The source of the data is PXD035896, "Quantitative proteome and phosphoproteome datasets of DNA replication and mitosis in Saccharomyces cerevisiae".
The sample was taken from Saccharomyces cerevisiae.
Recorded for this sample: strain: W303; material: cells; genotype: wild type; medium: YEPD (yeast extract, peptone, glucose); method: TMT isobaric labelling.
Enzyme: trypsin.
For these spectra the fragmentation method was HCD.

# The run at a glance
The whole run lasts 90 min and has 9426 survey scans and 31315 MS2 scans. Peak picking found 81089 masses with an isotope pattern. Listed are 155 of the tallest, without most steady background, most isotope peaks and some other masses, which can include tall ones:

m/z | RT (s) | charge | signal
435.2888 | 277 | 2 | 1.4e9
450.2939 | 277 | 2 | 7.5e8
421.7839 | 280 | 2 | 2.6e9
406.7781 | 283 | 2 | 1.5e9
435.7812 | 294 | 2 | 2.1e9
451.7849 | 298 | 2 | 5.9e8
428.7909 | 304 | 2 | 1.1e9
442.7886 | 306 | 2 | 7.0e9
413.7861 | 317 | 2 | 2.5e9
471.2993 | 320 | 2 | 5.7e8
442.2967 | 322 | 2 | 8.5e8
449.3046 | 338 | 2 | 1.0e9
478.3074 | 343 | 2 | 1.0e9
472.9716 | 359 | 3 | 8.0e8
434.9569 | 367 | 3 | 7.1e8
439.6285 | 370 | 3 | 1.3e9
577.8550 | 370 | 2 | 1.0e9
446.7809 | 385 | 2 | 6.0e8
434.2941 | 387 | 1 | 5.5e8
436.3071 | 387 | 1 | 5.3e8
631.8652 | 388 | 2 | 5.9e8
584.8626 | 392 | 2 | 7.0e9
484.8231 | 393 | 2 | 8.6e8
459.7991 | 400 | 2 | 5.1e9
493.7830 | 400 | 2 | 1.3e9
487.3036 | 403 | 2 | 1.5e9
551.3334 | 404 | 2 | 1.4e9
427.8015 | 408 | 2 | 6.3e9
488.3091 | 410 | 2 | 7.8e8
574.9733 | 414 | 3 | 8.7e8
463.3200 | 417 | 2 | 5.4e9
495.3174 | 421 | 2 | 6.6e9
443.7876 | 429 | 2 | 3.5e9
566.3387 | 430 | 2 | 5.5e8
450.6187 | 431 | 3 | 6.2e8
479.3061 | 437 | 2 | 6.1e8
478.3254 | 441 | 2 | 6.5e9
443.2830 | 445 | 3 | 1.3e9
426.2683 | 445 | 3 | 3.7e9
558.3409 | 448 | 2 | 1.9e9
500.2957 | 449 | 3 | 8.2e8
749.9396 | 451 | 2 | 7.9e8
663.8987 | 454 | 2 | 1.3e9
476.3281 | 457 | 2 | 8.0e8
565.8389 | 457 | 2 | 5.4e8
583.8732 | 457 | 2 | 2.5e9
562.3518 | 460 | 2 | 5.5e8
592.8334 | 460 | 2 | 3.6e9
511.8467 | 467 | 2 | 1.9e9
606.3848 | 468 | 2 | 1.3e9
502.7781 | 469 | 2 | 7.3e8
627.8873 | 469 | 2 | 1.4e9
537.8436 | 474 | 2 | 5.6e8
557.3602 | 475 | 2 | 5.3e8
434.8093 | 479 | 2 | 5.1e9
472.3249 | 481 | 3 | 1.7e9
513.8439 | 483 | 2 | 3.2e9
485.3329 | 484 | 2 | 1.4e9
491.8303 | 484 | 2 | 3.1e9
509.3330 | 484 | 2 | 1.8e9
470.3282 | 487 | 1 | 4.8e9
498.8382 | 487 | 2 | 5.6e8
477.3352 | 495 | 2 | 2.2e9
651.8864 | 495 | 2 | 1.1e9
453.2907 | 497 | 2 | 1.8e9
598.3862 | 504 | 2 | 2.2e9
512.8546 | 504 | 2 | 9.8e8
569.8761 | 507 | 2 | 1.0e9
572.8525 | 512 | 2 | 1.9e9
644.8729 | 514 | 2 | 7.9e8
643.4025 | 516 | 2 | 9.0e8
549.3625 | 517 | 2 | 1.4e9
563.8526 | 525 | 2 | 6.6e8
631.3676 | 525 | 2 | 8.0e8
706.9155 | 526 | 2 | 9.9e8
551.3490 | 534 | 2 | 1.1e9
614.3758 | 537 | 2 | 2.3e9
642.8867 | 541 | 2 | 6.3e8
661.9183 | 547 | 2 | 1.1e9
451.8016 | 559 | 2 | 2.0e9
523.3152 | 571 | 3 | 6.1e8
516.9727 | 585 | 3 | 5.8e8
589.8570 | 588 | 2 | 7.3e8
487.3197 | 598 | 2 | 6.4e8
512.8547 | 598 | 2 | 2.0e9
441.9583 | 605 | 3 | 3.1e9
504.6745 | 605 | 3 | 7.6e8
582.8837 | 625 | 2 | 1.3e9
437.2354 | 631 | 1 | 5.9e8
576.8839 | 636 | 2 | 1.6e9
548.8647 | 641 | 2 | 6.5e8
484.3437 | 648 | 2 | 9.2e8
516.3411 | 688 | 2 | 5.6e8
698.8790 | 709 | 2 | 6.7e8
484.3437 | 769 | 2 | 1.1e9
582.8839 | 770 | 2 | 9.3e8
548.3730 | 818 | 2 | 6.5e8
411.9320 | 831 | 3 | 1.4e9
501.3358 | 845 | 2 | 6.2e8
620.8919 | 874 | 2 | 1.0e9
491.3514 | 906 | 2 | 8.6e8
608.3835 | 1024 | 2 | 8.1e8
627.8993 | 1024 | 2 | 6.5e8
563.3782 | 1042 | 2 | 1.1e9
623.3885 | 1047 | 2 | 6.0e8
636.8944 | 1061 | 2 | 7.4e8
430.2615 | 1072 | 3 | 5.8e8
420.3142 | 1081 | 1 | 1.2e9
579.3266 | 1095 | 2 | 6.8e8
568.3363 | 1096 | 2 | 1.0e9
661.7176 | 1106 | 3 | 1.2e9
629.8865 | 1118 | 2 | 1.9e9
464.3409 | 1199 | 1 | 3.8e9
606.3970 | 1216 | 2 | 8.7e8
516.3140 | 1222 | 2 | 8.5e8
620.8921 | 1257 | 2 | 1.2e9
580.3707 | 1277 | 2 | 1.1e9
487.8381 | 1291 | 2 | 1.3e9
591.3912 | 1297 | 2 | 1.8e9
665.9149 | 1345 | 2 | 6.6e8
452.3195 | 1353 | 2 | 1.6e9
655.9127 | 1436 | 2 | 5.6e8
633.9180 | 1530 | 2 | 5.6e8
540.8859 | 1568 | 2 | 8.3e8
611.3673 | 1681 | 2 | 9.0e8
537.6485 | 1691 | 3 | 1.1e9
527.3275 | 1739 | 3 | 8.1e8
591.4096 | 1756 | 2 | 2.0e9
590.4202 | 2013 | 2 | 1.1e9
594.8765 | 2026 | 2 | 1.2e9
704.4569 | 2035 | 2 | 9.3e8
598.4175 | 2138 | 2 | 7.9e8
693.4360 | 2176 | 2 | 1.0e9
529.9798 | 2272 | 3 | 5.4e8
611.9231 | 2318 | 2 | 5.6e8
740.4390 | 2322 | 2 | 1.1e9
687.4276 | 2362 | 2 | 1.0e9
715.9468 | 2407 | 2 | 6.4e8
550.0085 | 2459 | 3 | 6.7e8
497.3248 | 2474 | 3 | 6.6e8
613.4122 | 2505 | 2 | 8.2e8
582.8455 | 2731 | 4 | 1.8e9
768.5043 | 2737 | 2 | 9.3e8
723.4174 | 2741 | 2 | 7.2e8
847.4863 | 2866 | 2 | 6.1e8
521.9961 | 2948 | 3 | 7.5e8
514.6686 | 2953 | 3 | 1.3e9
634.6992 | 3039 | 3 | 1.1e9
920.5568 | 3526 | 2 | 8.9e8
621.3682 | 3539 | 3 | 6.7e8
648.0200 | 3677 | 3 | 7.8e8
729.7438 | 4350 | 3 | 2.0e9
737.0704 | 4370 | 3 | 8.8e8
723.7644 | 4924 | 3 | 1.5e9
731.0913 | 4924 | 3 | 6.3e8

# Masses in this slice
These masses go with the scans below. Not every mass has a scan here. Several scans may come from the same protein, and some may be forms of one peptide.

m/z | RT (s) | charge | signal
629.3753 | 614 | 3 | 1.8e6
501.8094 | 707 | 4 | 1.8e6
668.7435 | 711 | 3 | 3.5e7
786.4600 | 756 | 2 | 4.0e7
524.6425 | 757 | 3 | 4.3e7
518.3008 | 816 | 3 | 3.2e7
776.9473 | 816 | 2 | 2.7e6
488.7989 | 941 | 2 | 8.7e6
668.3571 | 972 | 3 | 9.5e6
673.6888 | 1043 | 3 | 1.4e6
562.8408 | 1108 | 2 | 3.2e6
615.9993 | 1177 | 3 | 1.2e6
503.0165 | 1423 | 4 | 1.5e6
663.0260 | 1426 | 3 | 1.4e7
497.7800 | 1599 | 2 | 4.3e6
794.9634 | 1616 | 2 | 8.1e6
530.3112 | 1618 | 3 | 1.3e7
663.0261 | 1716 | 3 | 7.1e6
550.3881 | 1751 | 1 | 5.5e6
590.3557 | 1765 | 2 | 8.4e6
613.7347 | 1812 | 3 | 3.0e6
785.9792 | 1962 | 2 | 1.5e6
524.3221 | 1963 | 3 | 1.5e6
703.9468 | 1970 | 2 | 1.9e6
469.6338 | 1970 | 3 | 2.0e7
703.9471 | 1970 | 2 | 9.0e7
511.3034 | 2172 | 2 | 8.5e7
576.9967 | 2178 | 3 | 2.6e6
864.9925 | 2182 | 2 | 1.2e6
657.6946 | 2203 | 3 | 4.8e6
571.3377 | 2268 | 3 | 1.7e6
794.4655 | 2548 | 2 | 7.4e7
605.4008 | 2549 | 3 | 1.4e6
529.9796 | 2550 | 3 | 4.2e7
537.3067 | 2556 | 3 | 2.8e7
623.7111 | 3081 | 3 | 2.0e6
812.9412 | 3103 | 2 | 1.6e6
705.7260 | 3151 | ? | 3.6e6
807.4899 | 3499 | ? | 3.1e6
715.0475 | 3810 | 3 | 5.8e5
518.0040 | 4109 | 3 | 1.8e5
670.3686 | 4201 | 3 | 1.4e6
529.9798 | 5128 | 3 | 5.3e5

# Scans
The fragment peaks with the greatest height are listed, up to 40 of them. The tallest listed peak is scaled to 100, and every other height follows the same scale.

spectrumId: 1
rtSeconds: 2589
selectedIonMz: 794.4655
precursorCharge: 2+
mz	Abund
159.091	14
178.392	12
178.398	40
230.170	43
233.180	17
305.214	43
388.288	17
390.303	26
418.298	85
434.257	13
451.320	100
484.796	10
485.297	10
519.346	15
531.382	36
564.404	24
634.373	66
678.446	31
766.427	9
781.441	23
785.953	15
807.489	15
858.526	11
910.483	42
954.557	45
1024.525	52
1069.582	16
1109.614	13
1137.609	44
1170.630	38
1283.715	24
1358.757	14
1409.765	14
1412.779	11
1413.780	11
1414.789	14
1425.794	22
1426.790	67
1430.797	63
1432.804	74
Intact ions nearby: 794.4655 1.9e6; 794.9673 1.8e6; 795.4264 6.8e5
Proposed sequence: [+304.2071]-LTDFENLK[+304.2071] - firm, 99%
Protein: 1,3-beta-glucanosyltransferase GAS5 (GAS5, Q08193)
Peaks accounted for: 305.214 intact tag | 390.303 a1 | 418.298 b1 | 451.320 y1 | 519.346 b2 | 564.404 y2 | 634.373 b3 | 678.446 y3 | 781.441 b4 | 785.953 precursor-NH3(2+) | 807.489 y4 | 910.483 b5 | 954.557 y5 | 1024.525 b6 | 1069.582 y6 | 1109.614 a7 | 1137.609 b7 | 1170.630 y7

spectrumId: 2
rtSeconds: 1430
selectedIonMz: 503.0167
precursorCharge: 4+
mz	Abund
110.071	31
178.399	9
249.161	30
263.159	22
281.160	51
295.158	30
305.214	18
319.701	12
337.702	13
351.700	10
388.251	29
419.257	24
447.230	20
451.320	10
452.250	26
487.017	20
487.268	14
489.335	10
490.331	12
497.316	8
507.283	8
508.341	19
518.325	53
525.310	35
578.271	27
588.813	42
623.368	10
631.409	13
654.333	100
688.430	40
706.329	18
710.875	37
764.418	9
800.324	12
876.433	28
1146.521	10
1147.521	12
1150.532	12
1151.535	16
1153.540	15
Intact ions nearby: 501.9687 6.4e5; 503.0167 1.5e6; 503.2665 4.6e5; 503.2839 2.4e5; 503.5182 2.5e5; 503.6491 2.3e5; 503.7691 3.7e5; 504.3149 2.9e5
Proposed sequence: [+304.2071]-M[+15.9949]HLMYTLGPDGK[+304.2071] with a sodium ion in place of a proton (+21.982 Da); the site is not settled - good, 90%
Protein: H/ACA ribonucleoprotein complex subunit NOP10 (NOP10, Q6Q547)
Peaks accounted for: 110.071 imm(H) | 295.158 b2(2+) | 305.214 intact tag | 351.700 b3(2+) | 451.320 y1 | 452.250 b1 | 487.017 precursor-CH4SO(4+) | 487.268 precursor-CH4SO(4+) iso1 | 490.331 y2-H2O | 507.283 y7(2+) | 508.341 y2 | 525.310 b2-CH4SO | 588.813 y8(2+) | 654.333 y9(2+) | 710.875 y10(2+)

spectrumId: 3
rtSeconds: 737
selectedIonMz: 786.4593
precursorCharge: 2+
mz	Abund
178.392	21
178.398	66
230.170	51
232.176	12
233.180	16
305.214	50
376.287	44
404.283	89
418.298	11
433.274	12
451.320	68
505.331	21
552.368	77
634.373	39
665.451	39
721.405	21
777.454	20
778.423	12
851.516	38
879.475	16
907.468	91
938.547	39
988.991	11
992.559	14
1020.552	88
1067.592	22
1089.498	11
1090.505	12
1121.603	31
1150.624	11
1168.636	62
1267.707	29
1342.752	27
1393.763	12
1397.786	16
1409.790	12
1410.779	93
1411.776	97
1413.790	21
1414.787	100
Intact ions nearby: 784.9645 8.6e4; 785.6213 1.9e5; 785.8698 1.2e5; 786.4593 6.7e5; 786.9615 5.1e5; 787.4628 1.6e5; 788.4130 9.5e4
Proposed sequence: [+304.2071]-VTESGEITK[+304.2071] - firm, 99%
Protein: H/ACA ribonucleoprotein complex subunit NOP10 (NOP10, Q6Q547)
Peaks accounted for: 305.214 intact tag | 376.287 a1 | 404.283 b1 | 451.320 y1 | 505.331 b2 | 552.368 y2 | 634.373 b3 | 665.451 y3 | 721.405 b4 | 777.454 precursor-H2O(2+) | 778.423 b5 | 851.516 y5 | 879.475 a6 | 907.468 b6 | 938.547 y6 | 992.559 a7 | 1020.552 b7 | 1067.592 y7 | 1121.603 b8 | 1150.624 y8-H2O | 1168.636 y8

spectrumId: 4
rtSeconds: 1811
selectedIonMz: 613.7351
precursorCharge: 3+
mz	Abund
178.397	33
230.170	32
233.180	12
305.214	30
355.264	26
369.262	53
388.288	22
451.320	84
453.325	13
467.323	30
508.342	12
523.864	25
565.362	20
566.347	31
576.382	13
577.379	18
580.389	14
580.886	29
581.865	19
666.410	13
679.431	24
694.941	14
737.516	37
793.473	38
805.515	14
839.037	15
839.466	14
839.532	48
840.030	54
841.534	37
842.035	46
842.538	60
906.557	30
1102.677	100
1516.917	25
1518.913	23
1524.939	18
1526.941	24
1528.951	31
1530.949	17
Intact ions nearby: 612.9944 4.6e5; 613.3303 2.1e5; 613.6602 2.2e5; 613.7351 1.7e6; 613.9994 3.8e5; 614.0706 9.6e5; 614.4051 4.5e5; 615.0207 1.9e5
Proposed sequence: [+304.2071]-K[+304.2071]PVLNLDK[+304.2071] - firm, 99%
Protein: Large ribosomal subunit protein uL15 (RPL28, P02406)
Peaks accounted for: 305.214 intact tag | 369.262 b1(2+) | 451.320 y1 | 467.323 b3(2+) | 523.864 b4(2+) | 566.347 y2 | 580.886 b5(2+) | 679.431 y3 | 694.941 b7(2+) | 737.516 b1 | 793.473 y4 | 906.557 y5 | 1102.677 y7

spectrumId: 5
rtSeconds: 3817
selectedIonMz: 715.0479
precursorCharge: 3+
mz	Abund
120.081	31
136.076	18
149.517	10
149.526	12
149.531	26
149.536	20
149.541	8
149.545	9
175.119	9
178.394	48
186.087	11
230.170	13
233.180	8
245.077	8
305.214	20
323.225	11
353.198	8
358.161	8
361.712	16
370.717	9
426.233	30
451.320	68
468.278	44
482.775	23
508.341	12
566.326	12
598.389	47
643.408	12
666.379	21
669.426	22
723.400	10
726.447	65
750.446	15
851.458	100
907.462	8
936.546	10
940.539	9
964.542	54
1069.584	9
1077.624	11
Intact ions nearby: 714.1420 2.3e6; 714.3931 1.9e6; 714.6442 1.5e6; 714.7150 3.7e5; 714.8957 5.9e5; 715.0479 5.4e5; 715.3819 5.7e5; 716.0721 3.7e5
Proposed sequence: none found

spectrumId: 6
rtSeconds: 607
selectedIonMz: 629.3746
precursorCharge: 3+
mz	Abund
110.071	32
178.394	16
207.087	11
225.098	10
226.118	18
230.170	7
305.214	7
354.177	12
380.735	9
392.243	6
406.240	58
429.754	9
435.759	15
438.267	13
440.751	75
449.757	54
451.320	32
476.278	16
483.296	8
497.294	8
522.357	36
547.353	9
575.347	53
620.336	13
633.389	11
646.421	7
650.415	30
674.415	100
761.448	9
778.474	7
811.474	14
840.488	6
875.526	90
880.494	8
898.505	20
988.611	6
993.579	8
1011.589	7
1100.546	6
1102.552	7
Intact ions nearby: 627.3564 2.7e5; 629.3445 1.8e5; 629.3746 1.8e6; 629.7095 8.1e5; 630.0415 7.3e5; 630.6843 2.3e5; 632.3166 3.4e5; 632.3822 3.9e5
Proposed sequence: [+304.2071]-GNVVHSLPQQAK[+304.2071] - firm, 99%
Protein: Eukaryotic translation initiation factor 2A (YGR054W, P53235)
Peaks accounted for: 110.071 imm(H) | 207.087 int HS-H2O | 225.098 int HS | 226.118 int PQ | 305.214 intact tag | 354.177 int PQQ | 406.240 b5(2+) | 429.754 y5-NH3(2+) | 438.267 y5(2+) | 440.751 b6-H2O(2+) | 449.757 b6(2+) | 451.320 y1 | 476.278 b2 | 497.294 b7-H2O(2+) | 522.357 y2 | 547.353 a3 | 575.347 b3 | 633.389 y3-NH3 | 646.421 a4 | 650.415 y3 | 674.415 b4 | 761.448 y4-NH3 | 778.474 y4 | 811.474 b5 | 875.526 y5 | 880.494 b6-H2O | 898.505 b6 | 988.611 y6 | 993.579 b7-H2O | 1011.589 b7

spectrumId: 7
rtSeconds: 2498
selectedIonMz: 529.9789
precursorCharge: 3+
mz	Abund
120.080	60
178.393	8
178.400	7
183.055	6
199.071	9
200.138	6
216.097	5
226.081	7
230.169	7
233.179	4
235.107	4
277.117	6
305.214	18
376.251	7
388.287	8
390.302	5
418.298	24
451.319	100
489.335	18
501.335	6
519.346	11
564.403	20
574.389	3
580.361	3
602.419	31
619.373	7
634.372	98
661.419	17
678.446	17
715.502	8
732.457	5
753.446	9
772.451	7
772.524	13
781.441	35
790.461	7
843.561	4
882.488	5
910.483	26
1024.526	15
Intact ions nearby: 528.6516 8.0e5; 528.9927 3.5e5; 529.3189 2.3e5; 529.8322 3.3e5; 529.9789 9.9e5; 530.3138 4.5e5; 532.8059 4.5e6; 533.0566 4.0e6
The same neutral mass as scan 1, in a different charge state, but 2 min earlier. Shared peaks include scan 1's b2, b3, b4, b5, b6, y1, y2 and y3.
Proposed sequence: [+304.2071]-LTDFENLK[+304.2071] - firm, 99%
Protein: 1,3-beta-glucanosyltransferase GAS5 (GAS5, Q08193)
Peaks accounted for: 120.080 imm(F) | 277.117 int FE | 305.214 intact tag | 390.302 a1 | 418.298 b1 | 451.319 y1 | 501.335 b2-H2O | 519.346 b2 | 564.403 y2 | 634.372 b3 | 661.419 y3-NH3 | 678.446 y3 | 753.446 a4 | 781.441 b4 | 790.461 y4-NH3 | 882.488 a5 | 910.483 b5 | 1024.526 b6

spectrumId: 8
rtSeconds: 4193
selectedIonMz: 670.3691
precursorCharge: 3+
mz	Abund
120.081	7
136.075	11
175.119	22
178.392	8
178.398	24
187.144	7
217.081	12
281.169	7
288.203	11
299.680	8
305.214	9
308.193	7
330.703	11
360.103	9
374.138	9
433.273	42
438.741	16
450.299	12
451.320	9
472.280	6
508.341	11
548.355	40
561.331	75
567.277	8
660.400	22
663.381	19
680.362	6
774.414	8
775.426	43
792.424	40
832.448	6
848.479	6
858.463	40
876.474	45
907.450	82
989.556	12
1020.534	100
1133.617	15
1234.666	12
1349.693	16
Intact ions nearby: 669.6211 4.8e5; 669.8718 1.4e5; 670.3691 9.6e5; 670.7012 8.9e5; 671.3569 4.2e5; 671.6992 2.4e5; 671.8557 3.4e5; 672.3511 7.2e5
Proposed sequence: [+304.2071]-QQVDTILDEDFLLR - firm, 99%
Protein: Anaphase-promoting complex subunit 11 (APC11, Q12157)
Peaks accounted for: 120.081 imm(F) | 175.119 y1 | 217.081 int DT | 288.203 y2 | 305.214 intact tag | 360.103 int DED | 433.273 b1 | 548.355 y4 | 561.331 b2 | 660.400 b3 | 663.381 y5 | 774.414 y6-H2O | 775.426 b4 | 792.424 y6 | 848.479 a5 | 858.463 b5-H2O | 876.474 b5 | 907.450 y7 | 989.556 b6 | 1020.534 y8 | 1133.617 y9 | 1234.666 y10 | 1349.693 y11

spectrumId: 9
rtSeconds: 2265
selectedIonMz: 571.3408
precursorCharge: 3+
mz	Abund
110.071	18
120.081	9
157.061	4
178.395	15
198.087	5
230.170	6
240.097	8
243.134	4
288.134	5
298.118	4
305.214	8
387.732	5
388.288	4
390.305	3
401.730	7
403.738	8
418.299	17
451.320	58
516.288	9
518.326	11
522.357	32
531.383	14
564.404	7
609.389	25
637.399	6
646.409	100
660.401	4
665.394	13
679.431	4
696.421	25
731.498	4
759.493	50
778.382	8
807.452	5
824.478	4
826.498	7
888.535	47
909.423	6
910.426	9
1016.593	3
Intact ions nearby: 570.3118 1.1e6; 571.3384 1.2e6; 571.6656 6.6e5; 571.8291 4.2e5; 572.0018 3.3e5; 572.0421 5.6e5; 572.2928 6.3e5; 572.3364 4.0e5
Proposed sequence: [+304.2071]-LLDLEQSSAK[+304.2071] - firm, 99%
Protein: Protein CASP (COY1, P34237)
Peaks accounted for: 243.134 int LE | 305.214 intact tag | 390.305 a1 | 403.738 y5-H2O(2+) | 418.299 b1 | 451.320 y1 | 522.357 y2 | 531.383 b2 | 609.389 y3 | 646.409 b3 | 696.421 y4 | 731.498 a4 | 759.493 b4 | 807.452 y5-NH3 | 824.478 y5 | 888.535 b5 | 1016.593 b6

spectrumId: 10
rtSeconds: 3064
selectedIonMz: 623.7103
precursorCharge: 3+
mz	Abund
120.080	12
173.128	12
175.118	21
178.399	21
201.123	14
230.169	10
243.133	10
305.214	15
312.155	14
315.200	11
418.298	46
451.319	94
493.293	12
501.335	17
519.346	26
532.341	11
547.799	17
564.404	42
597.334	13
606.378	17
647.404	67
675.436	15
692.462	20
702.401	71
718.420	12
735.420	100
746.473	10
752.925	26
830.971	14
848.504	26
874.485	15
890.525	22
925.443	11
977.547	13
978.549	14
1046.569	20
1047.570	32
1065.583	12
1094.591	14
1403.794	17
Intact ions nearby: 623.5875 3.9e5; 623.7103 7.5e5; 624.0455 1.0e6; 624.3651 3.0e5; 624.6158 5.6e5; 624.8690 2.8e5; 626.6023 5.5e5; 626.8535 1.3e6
Proposed sequence: [+304.2071]-TSLELESLQLK[+304.2071] - firm, 99%
Protein: Kinetochore protein SLK19 (SLK19, Q08581)
Peaks accounted for: 305.214 intact tag | 451.319 y1 | 493.293 b2 | 564.404 y2 | 606.378 b3 | 675.436 y3-NH3 | 692.462 y3 | 735.420 b4 | 848.504 b5 | 977.547 b6 | 978.549 b6 iso1 | 1046.569 b7-H2O

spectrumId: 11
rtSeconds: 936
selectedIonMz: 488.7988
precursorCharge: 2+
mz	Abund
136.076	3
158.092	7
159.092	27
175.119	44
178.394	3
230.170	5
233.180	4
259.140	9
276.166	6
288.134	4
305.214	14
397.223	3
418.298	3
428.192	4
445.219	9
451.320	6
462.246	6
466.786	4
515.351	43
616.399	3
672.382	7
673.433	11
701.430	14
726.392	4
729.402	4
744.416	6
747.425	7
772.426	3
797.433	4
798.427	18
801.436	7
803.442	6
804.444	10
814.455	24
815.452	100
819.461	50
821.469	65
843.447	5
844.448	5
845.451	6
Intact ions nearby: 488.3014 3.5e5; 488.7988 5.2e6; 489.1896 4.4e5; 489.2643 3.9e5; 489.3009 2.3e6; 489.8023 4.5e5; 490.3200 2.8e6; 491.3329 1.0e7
Proposed sequence: no reliable match

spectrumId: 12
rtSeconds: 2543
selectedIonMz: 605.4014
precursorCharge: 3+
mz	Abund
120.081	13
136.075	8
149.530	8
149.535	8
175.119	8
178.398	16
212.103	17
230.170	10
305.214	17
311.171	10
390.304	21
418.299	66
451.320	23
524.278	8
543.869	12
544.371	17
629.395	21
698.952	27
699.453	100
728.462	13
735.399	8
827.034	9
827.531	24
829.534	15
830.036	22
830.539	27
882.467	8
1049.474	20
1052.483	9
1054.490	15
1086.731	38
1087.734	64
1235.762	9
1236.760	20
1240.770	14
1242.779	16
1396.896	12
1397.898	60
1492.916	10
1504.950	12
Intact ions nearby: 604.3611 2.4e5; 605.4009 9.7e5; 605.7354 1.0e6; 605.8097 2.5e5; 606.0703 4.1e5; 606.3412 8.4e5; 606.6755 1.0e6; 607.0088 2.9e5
Proposed sequence: [+304.2071]-IPNVPVIVK[+304.2071]AR - good, 90%
Protein: Large ribosomal subunit protein uL15 (RPL28, P02406)
Peaks accounted for: 175.119 y1 | 305.214 intact tag | 311.171 int PNV | 390.304 a1 | 418.299 b1 | 543.869 y7(2+) | 629.395 b3 | 698.952 y10(2+) | 728.462 b4 | 1086.731 y7 | 1396.896 y10

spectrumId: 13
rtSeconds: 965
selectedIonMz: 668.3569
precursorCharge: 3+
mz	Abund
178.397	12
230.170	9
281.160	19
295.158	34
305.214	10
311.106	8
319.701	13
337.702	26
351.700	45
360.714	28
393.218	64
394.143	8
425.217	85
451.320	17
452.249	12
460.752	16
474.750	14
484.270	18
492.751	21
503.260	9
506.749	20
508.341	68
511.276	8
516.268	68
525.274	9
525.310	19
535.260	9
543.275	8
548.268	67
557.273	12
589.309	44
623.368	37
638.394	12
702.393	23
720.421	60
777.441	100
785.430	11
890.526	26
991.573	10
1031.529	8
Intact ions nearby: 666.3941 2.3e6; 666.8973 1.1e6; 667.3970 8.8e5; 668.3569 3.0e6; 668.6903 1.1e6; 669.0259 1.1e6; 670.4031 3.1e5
Compared with scan 2, this peptide measures about 5.99 Da lighter. Shared peaks include scan 2's b1, b2(2+), b3(2+), y1 and y2.
Proposed sequence: [+304.2071]-M[+15.9949]HLM[+15.9949]YTLGPDGK[+304.2071] - firm, 99%
Protein: H/ACA ribonucleoprotein complex subunit NOP10 (NOP10, Q6Q547)
Peaks accounted for: 295.158 b2(2+) | 305.214 intact tag | 311.106 int M[+15.9949]Y | 351.700 b3(2+) | 360.714 y4(2+) | 425.217 b4(2+) | 451.320 y1 | 452.249 b1 | 506.749 b5(2+) | 508.341 y2 | 525.310 b2-CH4SO | 548.268 b6-H2O(2+) | 557.273 b6(2+) | 589.309 b2 | 623.368 y3 | 638.394 b3-CH4SO | 702.393 b3 | 720.421 y4 | 777.441 y5 | 785.430 b4-CH4SO | 890.526 y6 | 991.573 y7

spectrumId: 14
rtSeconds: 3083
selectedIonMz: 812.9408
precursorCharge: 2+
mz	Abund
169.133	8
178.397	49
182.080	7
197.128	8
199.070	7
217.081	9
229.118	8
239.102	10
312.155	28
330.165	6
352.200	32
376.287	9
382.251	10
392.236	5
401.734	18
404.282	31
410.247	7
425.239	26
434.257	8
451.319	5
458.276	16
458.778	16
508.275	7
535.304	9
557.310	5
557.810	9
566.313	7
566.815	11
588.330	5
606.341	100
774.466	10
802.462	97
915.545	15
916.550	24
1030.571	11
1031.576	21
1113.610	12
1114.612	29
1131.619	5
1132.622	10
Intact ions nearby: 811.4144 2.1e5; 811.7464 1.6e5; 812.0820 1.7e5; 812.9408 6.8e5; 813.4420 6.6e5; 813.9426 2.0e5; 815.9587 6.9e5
Proposed sequence: [+304.2071]-ETAPVIDTLAAGY - firm, 99%
Protein: Large ribosomal subunit protein uL15 (RPL28, P02406)
Peaks accounted for: 182.080 y1 | 239.102 y2 | 312.155 int IDT-H2O | 330.165 int IDT | 425.239 int PVID | 434.257 b1 | 535.304 b2 | 588.330 b3-H2O | 606.341 b3 | 774.466 a5 | 802.462 b5 | 915.545 b6 | 1030.571 b7 | 1113.610 b8-H2O | 1131.619 b8

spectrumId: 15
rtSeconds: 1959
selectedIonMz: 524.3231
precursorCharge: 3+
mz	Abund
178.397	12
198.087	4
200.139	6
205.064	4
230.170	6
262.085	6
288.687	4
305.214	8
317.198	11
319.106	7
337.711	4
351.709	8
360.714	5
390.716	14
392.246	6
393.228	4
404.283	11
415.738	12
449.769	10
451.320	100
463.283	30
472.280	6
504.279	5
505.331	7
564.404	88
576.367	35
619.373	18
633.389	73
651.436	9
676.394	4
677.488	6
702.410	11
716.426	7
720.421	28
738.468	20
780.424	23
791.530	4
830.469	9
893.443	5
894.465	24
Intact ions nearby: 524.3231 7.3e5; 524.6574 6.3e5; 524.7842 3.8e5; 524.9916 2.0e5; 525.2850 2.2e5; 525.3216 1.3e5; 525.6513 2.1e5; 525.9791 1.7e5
Proposed sequence: [+304.2071]-SALGM[+15.9949]NLLK[+304.2071] - firm, 99%
Protein: Uncharacterized protein YNL108C (YNL108C, P53929)
Peaks accounted for: 205.064 int GM[+15.9949] | 262.085 int M[+15.9949]N | 305.214 intact tag | 319.106 int GM[+15.9949]N | 392.246 b1 | 451.320 y1 | 463.283 b2 | 564.404 y2 | 576.367 b3 | 633.389 b4 | 677.488 y3 | 716.426 b5-CH4SO | 780.424 b5 | 791.530 y4 | 830.469 b6-CH4SO | 894.465 b6

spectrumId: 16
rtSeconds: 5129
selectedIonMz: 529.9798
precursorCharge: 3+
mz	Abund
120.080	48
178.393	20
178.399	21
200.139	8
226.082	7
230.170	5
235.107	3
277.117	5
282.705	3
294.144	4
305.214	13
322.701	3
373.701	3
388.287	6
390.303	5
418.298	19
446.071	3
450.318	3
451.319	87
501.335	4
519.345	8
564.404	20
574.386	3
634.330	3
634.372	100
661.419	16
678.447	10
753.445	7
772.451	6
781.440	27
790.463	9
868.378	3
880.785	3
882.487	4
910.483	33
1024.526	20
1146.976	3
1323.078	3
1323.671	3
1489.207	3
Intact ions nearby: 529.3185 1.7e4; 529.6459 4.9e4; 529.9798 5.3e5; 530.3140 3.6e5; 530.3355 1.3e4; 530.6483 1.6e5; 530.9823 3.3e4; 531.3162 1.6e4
Same neutral mass as scan 1, at another charge, but 42 min later. Shared peaks include scan 1's b2, b3, b4, b5, b6, y1, y2 and y3.
Proposed sequence: [+304.2071]-LTDFENLK[+304.2071] - firm, 99%
Protein: 1,3-beta-glucanosyltransferase GAS5 (GAS5, Q08193)
Peaks accounted for: 120.080 imm(F) | 277.117 int FE | 282.705 y2(2+) | 305.214 intact tag | 390.303 a1 | 418.298 b1 | 451.319 y1 | 501.335 b2-H2O | 519.345 b2 | 564.404 y2 | 634.372 b3 | 661.419 y3-NH3 | 678.447 y3 | 753.445 a4 | 781.440 b4 | 790.463 y4-NH3 | 882.487 a5 | 910.483 b5 | 1024.526 b6

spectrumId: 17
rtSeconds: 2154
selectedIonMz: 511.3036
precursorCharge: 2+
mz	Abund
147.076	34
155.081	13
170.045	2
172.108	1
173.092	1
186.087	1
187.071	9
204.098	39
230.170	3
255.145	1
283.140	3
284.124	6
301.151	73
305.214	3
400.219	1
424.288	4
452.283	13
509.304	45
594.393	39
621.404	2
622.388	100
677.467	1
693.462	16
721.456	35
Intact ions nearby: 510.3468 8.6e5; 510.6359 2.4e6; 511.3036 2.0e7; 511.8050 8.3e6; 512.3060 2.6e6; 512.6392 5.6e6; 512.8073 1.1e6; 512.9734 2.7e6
Proposed sequence: [+304.2071]-FGLVPGQ - firm, 99%
Protein: H/ACA ribonucleoprotein complex subunit NOP10 (NOP10, Q6Q547)
Peaks accounted for: 147.076 y1 | 155.081 int PG | 186.087 y2-H2O | 187.071 y2-NH3 | 204.098 y2 | 283.140 y3-H2O | 284.124 y3-NH3 | 301.151 y3 | 305.214 intact tag | 400.219 y4 | 424.288 a1 | 452.283 b1 | 509.304 b2 | 594.393 a3 | 622.388 b3 | 693.462 a4 | 721.456 b4

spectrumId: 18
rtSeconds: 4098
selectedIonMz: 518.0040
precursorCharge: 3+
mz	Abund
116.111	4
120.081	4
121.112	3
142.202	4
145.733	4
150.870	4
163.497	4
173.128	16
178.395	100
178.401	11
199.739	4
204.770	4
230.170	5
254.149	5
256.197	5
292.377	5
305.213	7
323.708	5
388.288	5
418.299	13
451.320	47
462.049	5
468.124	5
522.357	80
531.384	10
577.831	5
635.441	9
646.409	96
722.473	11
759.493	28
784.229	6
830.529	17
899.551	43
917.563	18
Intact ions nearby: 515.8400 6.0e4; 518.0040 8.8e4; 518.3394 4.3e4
Proposed sequence: [+304.2071]-LLDLASIAK[+304.2071] - firm, 99%
Protein: tRNA (32-2'-O)-methyltransferase regulator TRM732 (TRM732, Q03496)
Peaks accounted for: 305.213 intact tag | 418.299 b1 | 451.320 y1 | 522.357 y2 | 531.384 b2 | 635.441 y3 | 646.409 b3 | 722.473 y4 | 759.493 b4 | 830.529 b5 | 899.551 b6-H2O | 917.563 b6

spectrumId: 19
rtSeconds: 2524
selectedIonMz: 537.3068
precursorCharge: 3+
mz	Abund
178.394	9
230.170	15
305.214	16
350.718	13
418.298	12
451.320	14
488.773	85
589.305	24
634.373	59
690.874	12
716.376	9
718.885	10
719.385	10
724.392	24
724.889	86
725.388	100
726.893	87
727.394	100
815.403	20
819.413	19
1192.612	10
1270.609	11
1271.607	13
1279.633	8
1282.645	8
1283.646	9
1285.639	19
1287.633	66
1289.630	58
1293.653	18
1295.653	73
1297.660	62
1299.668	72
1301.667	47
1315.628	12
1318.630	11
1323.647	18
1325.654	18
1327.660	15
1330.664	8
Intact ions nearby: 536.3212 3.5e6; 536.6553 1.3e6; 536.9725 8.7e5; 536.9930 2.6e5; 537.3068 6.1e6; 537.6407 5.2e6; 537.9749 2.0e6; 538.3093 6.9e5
Proposed sequence: not identified

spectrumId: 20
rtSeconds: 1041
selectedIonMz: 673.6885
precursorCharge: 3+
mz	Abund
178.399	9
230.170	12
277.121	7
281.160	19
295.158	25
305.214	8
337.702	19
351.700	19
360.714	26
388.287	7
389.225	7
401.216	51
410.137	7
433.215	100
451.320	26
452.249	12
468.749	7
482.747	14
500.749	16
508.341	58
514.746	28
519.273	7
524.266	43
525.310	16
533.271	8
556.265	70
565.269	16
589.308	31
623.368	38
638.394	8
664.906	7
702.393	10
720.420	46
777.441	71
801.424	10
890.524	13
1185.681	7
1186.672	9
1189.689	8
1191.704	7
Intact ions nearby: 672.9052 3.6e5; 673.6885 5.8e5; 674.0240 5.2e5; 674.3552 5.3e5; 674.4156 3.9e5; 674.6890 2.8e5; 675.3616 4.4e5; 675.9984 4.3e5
Against scan 13, the neutral mass is about 15.99 Da heavier. Shared peaks include scan 13's b3(2+), y1, y2, y3, y4, y4(2+), y5 and y6. Moved by the same mass, divided by the ion's charge: scan 13's b4(2+) to 433.215, b5(2+) to 514.746, b6(2+) to 565.269.
Proposed sequence: [+304.2071]-M[+15.9949]HLM[+31.9898]YTLGPDGK[+304.2071] - good, 90%
Protein: H/ACA ribonucleoprotein complex subunit NOP10 (NOP10, Q6Q547)
Peaks accounted for: 277.121 int LM[+31.9898] | 295.158 b2(2+) | 305.214 intact tag | 351.700 b3(2+) | 360.714 y4(2+) | 389.225 y5(2+) | 433.215 b4(2+) | 451.320 y1 | 452.249 b1 | 508.341 y2 | 514.746 b5(2+) | 525.310 b2-CH4SO | 556.265 b6-H2O(2+) | 565.269 b6(2+) | 589.308 b2 | 623.368 y3 | 638.394 b3-CH4SO | 702.393 b3 | 720.420 y4 | 777.441 y5 | 801.424 b4-CH4SO | 890.524 y6

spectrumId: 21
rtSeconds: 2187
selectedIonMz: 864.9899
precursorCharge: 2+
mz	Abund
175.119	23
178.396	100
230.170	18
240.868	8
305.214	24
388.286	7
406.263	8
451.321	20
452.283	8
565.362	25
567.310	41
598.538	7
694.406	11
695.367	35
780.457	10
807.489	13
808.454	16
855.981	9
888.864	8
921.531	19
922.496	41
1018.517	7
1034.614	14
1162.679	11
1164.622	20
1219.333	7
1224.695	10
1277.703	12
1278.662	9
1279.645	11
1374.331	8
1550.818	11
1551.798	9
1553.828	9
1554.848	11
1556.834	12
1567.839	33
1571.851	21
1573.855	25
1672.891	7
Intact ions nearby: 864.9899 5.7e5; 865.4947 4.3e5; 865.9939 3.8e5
Proposed sequence: [+304.2071]-FDQLNLENK[+304.2071] - firm, 99%
Protein: Kinetochore protein SLK19 (SLK19, Q08581)
Peaks accounted for: 305.214 intact tag | 451.321 y1 | 452.283 b1 | 565.362 y2 | 567.310 b2 | 694.406 y3 | 695.367 b3 | 780.457 a4 | 807.489 y4 | 808.454 b4 | 855.981 precursor-H2O(2+) | 921.531 y5 | 922.496 b5 | 1034.614 y6 | 1162.679 y7 | 1164.622 b7 | 1277.703 y8 | 1278.662 b8

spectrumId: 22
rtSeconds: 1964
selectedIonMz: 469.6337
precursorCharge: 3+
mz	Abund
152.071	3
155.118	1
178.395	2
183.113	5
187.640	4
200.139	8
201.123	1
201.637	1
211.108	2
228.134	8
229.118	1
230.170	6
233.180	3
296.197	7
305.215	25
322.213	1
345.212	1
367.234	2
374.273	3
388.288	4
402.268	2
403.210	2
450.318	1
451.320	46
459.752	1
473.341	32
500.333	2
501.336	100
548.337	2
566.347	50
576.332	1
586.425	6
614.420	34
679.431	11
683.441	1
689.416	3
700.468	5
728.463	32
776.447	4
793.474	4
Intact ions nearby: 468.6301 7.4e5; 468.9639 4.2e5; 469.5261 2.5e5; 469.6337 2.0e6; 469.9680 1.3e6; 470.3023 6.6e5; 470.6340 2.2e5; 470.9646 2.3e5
Compared with scan 4, the neutral mass is about 432.30 Da lighter. The peaks in common include that scan's y1, y2, y3 and y4.
Proposed sequence: [+304.2071]-PVLNLDK[+304.2071] - firm, 99%
Protein: Large ribosomal subunit protein uL15 (RPL28, P02406)
Peaks accounted for: 200.139 int LN-CO | 201.123 int LD-CO | 228.134 int LN | 229.118 int LD | 305.215 intact tag | 374.273 a1 | 402.268 b1 | 451.320 y1 | 473.341 a2 | 501.336 b2 | 548.337 y2-H2O | 566.347 y2 | 586.425 a3 | 614.420 b3 | 679.431 y3 | 700.468 a4 | 728.463 b4 | 776.447 y4-NH3 | 793.474 y4

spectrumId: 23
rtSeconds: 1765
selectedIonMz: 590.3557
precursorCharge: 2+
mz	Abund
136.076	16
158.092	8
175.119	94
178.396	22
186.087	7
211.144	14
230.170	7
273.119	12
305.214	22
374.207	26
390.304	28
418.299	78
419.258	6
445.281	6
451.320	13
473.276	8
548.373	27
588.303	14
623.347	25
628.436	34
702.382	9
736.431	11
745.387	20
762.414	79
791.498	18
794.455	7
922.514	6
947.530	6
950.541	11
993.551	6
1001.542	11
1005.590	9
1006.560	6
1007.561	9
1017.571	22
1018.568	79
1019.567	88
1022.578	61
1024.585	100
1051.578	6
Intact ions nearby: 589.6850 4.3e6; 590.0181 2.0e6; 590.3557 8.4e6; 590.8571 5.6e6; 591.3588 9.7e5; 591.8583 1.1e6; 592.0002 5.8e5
Proposed sequence: [+304.2071]-IPLYVDR - good, 95%
Protein: Uncharacterized protein YNL108C (YNL108C, P53929)
Peaks accounted for: 136.076 imm(Y) | 158.092 y1-NH3 | 175.119 y1 | 273.119 y2-NH3 | 305.214 intact tag | 374.207 int PLY | 390.304 a1 | 418.299 b1 | 473.276 int PLYV | 588.303 int PLYVD | 628.436 b3 | 745.387 y6-NH3 | 762.414 y6 | 791.498 b4 | 1005.590 b6

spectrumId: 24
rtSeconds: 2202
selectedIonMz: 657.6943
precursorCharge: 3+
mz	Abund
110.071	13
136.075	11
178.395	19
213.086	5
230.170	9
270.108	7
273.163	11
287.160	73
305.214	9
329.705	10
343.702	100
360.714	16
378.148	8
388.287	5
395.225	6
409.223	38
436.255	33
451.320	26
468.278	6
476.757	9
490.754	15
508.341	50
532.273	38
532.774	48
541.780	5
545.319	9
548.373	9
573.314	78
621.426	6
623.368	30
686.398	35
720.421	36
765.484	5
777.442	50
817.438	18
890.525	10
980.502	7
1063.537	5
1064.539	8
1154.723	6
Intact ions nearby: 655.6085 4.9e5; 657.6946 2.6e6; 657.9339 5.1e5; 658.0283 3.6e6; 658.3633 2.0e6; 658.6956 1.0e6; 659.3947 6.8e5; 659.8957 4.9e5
Compared with scan 13, the neutral mass is about 31.99 Da lighter. The peaks in common include that scan's y1, y2, y3, y4, y4(2+), y5 and y6. Moved by the same mass, divided by the ion's charge: that scan's b4(2+) to 409.223, b5(2+) to 490.754.
Proposed sequence: [+304.2071]-MHLMYTLGPDGK[+304.2071] - firm, 99%
Protein: H/ACA ribonucleoprotein complex subunit NOP10 (NOP10, Q6Q547)
Peaks accounted for: 110.071 imm(H) | 136.075 imm(Y) | 213.086 int PD | 270.108 int GPD | 287.160 b2(2+) | 305.214 intact tag | 343.702 b3(2+) | 360.714 y4(2+) | 409.223 b4(2+) | 436.255 b1 | 451.320 y1 | 490.754 b5(2+) | 508.341 y2 | 532.273 b6-H2O(2+) | 532.774 b6-H2O(2+) iso1 | 545.319 a2 | 573.314 b2 | 623.368 y3 | 686.398 b3 | 720.421 y4 | 777.442 y5 | 817.438 b4 | 890.525 y6 | 980.502 b5 | 1063.537 b6-H2O

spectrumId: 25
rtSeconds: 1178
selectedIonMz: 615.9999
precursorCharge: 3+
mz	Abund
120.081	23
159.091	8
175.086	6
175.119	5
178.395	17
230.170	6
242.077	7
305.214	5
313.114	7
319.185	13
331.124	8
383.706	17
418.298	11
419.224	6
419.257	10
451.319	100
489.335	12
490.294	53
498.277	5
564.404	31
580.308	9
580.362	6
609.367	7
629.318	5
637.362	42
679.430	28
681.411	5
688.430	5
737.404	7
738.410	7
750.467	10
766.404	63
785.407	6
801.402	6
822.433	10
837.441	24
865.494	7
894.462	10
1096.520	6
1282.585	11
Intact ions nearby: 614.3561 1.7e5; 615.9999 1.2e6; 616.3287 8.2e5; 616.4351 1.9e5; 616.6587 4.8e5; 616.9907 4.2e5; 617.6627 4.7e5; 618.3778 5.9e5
Proposed sequence: [+304.2071]-NAFEAGSDADIK[+304.2071] - firm, 99%
Protein: Uncharacterized protein YNL108C (YNL108C, P53929)
Peaks accounted for: 120.081 imm(F) | 305.214 intact tag | 331.124 int AGSD | 419.257 b1 | 451.319 y1 | 490.294 b2 | 564.404 y2 | 609.367 a3 | 637.362 b3 | 679.430 y3 | 738.410 a4 | 750.467 y4 | 766.404 b4 | 837.441 b5 | 865.494 y5 | 894.462 b6 | 1096.520 b8 | 1282.585 b10

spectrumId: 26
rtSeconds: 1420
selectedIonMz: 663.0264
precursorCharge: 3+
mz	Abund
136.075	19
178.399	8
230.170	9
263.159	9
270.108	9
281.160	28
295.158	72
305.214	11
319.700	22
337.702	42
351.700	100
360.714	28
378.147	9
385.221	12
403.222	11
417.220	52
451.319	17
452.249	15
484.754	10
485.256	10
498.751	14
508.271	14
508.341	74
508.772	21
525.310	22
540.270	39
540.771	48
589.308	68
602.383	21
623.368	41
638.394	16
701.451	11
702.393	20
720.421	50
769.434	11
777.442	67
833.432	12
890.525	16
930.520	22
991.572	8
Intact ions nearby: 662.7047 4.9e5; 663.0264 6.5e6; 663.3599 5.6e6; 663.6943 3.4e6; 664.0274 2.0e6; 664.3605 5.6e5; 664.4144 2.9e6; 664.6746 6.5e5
Against scan 13, the neutral mass is about 15.99 Da lighter. The peaks in common include scan 13's y1, y2, y3, y4, y4(2+), y5, y6 and y7. Shifted by that mass, divided by the ion's charge: that scan's b4(2+) to 417.220, b5(2+) to 498.751.
Proposed sequence: [+304.2071]-M[+15.9949]HLMYTLGPDGK[+304.2071] - firm, 99%
Protein: H/ACA ribonucleoprotein complex subunit NOP10 (NOP10, Q6Q547)
Peaks accounted for: 136.075 imm(Y) | 270.108 int GPD | 295.158 b2(2+) | 305.214 intact tag | 351.700 b3(2+) | 360.714 y4(2+) | 417.220 b4(2+) | 451.319 y1 | 452.249 b1 | 498.751 b5(2+) | 508.341 y2 | 525.310 b2-CH4SO | 540.270 b6-H2O(2+) | 540.771 b6-H2O(2+) iso1 | 589.308 b2 | 623.368 y3 | 638.394 b3-CH4SO | 702.393 b3 | 720.421 y4 | 769.434 b4-CH4SO | 777.442 y5 | 833.432 b4 | 890.525 y6 | 991.572 y7

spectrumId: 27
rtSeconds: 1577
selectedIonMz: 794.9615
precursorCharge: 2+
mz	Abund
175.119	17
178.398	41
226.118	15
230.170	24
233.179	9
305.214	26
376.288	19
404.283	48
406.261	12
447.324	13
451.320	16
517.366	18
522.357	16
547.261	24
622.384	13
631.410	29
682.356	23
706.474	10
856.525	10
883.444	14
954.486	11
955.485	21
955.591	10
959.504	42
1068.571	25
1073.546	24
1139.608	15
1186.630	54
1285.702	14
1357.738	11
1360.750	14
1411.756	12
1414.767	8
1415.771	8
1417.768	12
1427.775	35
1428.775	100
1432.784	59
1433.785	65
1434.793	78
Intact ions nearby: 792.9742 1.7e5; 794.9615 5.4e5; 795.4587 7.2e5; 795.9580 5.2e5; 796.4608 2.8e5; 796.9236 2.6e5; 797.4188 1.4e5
Proposed sequence: [+304.2071]-TNSFEALAK[+304.2071] - good, 90%
Protein: Peptidyl-prolyl cis-trans isomerase ESS1 (ESS1, P22696)
Peaks accounted for: 305.214 intact tag | 406.261 b1 | 451.320 y1 | 522.357 y2 | 706.474 y4 | 883.444 b5 | 954.486 b6

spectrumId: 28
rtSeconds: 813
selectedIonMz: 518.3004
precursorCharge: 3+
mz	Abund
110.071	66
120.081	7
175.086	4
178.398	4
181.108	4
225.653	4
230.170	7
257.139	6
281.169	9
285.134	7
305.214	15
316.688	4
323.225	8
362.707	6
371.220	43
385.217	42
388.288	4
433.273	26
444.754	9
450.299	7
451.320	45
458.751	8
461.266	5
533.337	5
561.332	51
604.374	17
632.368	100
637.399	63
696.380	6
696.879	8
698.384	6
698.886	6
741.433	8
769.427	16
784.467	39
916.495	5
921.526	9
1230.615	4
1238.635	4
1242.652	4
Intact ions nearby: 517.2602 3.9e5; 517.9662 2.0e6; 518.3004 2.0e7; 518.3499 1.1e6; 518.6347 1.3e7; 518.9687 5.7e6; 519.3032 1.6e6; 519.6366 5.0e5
Proposed sequence: [+304.2071]-QQAHFWK[+304.2071] - firm, 99%
Protein: Large ribosomal subunit protein uL15 (RPL28, P02406)
Peaks accounted for: 110.071 imm(H) | 120.081 imm(F) | 257.139 int HF-CO | 285.134 int HF | 305.214 intact tag | 385.217 b4(2+) | 433.273 b1 | 451.320 y1 | 458.751 b5(2+) | 461.266 y4(2+) | 533.337 a2 | 561.332 b2 | 604.374 a3 | 632.368 b3 | 637.399 y2 | 741.433 a4 | 769.427 b4 | 784.467 y3 | 916.495 b5 | 921.526 y4

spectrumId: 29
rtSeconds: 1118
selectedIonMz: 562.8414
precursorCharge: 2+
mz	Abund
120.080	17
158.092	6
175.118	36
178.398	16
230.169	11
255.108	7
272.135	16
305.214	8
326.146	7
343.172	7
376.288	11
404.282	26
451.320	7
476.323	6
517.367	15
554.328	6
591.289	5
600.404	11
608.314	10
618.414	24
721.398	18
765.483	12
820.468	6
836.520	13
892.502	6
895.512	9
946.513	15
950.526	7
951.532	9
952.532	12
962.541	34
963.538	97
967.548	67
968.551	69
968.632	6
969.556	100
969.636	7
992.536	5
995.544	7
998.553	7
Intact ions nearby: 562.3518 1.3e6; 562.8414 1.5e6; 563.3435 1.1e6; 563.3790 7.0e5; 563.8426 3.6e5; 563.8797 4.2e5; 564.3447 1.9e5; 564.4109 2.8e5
Proposed sequence: [+304.2071]-VITFANR - firm, 99%
Protein: U3 small nucleolar ribonucleoprotein protein IMP4 (IMP4, P53941)
Peaks accounted for: 120.080 imm(F) | 158.092 y1-NH3 | 175.118 y1 | 272.135 y2-NH3 | 305.214 intact tag | 343.172 y3-NH3 | 376.288 a1 | 404.282 b1 | 517.367 b2 | 554.328 precursor-NH3(2+) | 591.289 y5-NH3 | 600.404 b3-H2O | 608.314 y5 | 618.414 b3 | 721.398 y6 | 765.483 b4 | 836.520 b5

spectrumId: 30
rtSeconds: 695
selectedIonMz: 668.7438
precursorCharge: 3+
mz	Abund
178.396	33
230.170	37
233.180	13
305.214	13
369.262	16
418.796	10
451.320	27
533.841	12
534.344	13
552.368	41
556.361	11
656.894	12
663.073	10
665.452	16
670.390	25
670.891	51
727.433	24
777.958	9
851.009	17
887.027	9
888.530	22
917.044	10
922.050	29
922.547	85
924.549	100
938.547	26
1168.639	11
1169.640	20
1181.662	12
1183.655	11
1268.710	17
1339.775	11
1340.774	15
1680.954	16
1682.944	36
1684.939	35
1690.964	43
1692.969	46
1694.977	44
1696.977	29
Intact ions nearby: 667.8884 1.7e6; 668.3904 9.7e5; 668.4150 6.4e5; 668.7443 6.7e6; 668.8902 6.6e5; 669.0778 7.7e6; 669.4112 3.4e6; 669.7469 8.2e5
Relative to scan 3, this peptide measures about 432.31 Da heavier. Shared peaks include that scan's y1, y2, y3, y6 and y8. Moved by the same mass: scan 3's b6 to 1339.775 (b7 here).
Proposed sequence: [+304.2071]-K[+304.2071]VTESGEITK[+304.2071] - firm, 99%
Protein: H/ACA ribonucleoprotein complex subunit NOP10 (NOP10, Q6Q547)
Peaks accounted for: 305.214 intact tag | 369.262 b1(2+) | 418.796 b2(2+) | 451.320 y1 | 533.841 b4(2+) | 534.344 b4(2+) iso1 | 552.368 y2 | 663.073 precursor-NH3(3+) | 665.452 y3 | 670.390 b7(2+) | 938.547 y6 | 1168.639 y8 | 1339.775 b7 | 1340.774 b7 iso1

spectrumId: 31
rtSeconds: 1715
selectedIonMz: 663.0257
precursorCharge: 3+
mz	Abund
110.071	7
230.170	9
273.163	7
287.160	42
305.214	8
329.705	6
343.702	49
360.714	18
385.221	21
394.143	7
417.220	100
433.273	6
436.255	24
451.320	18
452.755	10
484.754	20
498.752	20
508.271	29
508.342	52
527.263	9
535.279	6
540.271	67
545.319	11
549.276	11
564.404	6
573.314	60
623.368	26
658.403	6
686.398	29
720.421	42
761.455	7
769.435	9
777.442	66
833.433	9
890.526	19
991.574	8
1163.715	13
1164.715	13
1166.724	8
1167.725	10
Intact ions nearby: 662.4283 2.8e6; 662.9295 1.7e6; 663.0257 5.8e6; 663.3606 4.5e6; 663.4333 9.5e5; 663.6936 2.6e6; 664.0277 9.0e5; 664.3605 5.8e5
The same precursor as scan 26, but 5 min later. A modification may sit on another residue here, which would move the fragments between the two sites. Recurring here: scan 26's y1, y2, y3, y4, y4(2+), y5, y6 and y7.
Proposed sequence: [+304.2071]-MHLM[+15.9949]YTLGPDGK[+304.2071] - firm, 99%
Protein: H/ACA ribonucleoprotein complex subunit NOP10 (NOP10, Q6Q547)
Peaks accounted for: 110.071 imm(H) | 287.160 b2(2+) | 305.214 intact tag | 343.702 b3(2+) | 360.714 y4(2+) | 417.220 b4(2+) | 436.255 b1 | 451.320 y1 | 498.752 b5(2+) | 508.342 y2 | 540.271 b6-H2O(2+) | 545.319 a2 | 549.276 b6(2+) | 573.314 b2 | 623.368 y3 | 658.403 a3 | 686.398 b3 | 720.421 y4 | 769.435 b4-CH4SO | 777.442 y5 | 833.433 b4 | 890.526 y6 | 991.574 y7

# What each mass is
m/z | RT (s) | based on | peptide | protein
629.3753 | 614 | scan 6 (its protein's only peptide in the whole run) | [+304.2071]-GNVVHSLPQQAK[+304.2071] | YGR054W (rests on one peptide)
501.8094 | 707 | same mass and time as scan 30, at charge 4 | [+304.2071]-K[+304.2071]VTESGEITK[+304.2071] | NOP10
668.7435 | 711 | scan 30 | [+304.2071]-K[+304.2071]VTESGEITK[+304.2071] | NOP10
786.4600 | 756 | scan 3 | [+304.2071]-VTESGEITK[+304.2071] | NOP10
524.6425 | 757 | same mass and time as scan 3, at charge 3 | [+304.2071]-VTESGEITK[+304.2071] | NOP10
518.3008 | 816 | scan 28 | [+304.2071]-QQAHFWK[+304.2071] | RPL28
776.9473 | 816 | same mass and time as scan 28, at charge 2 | [+304.2071]-QQAHFWK[+304.2071] | RPL28
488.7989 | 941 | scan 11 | unknown | -
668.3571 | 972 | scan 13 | [+304.2071]-M[+15.9949]HLM[+15.9949]YTLGPDGK[+304.2071] | NOP10
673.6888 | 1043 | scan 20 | [+304.2071]-M[+15.9949]HLM[+31.9898]YTLGPDGK[+304.2071] | NOP10
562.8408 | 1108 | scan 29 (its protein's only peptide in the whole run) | [+304.2071]-VITFANR | IMP4 (rests on one peptide)
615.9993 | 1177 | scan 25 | [+304.2071]-NAFEAGSDADIK[+304.2071] | YNL108C
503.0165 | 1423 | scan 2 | [+304.2071]-M[+15.9949]HLMYTLGPDGK[+304.2071] and a sodium ion in place of a proton (+21.982 Da), position not fixed by the fragments | NOP10
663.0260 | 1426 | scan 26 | [+304.2071]-M[+15.9949]HLMYTLGPDGK[+304.2071] | NOP10
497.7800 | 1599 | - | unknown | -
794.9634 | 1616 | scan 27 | [+304.2071]-TNSFEALAK[+304.2071] | ESS1
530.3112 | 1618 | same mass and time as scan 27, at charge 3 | [+304.2071]-TNSFEALAK[+304.2071] | ESS1
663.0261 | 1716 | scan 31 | [+304.2071]-MHLM[+15.9949]YTLGPDGK[+304.2071] | NOP10
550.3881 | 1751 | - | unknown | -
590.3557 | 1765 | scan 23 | [+304.2071]-IPLYVDR | YNL108C
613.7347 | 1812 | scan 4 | [+304.2071]-K[+304.2071]PVLNLDK[+304.2071] | RPL28
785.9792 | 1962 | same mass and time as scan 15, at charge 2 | [+304.2071]-SALGM[+15.9949]NLLK[+304.2071] | YNL108C
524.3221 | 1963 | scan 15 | [+304.2071]-SALGM[+15.9949]NLLK[+304.2071] | YNL108C
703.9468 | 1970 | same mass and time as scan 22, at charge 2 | [+304.2071]-PVLNLDK[+304.2071] | RPL28
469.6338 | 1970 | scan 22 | [+304.2071]-PVLNLDK[+304.2071] | RPL28
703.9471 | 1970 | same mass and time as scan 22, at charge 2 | [+304.2071]-PVLNLDK[+304.2071] | RPL28
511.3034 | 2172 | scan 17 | [+304.2071]-FGLVPGQ | NOP10
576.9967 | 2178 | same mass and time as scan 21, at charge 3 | [+304.2071]-FDQLNLENK[+304.2071] | SLK19
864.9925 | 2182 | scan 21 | [+304.2071]-FDQLNLENK[+304.2071] | SLK19
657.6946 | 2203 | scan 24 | [+304.2071]-MHLMYTLGPDGK[+304.2071] | NOP10
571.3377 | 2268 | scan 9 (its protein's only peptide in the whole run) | [+304.2071]-LLDLEQSSAK[+304.2071] | COY1 (rests on one peptide)
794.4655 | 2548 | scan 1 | [+304.2071]-LTDFENLK[+304.2071] | GAS5
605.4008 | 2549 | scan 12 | [+304.2071]-IPNVPVIVK[+304.2071]AR | RPL28
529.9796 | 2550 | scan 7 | [+304.2071]-LTDFENLK[+304.2071] | GAS5
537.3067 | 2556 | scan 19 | unknown | -
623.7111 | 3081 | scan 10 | [+304.2071]-TSLELESLQLK[+304.2071] | SLK19
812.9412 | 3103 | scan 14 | [+304.2071]-ETAPVIDTLAAGY | RPL28
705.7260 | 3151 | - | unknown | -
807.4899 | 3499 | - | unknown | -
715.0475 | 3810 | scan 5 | unknown | -
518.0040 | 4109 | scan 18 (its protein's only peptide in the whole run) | [+304.2071]-LLDLASIAK[+304.2071] | TRM732 (rests on one peptide)
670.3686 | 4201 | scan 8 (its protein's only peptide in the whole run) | [+304.2071]-QQVDTILDEDFLLR | APC11 (rests on one peptide)
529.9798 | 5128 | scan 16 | [+304.2071]-LTDFENLK[+304.2071] | GAS5

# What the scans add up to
- Scans 2, 3, 13, 17, 20, 24, 26, 30 and 31: 4 peptides of H/ACA ribonucleoprotein complex subunit NOP10 (NOP10, Q6Q547). These scans cover residues 1-12, 19-28 and 52-58 of its 58 residues.
- Scans 4, 12, 14, 22 and 28: 5 peptides of Large ribosomal subunit protein uL15 (RPL28, P02406). These scans cover residues 64-77, 97-109 and 118-128 of its 149 residues.
- Scans 10 and 21: 2 peptides of Kinetochore protein SLK19 (SLK19, Q08581). These scans cover residues 644-654 and 781-789 of its 821 residues.
- Scans 15, 23 and 25: 3 peptides of Uncharacterized protein YNL108C (YNL108C, P53929). These scans cover residues 82-88, 173-181 and 246-257 of its 270 residues.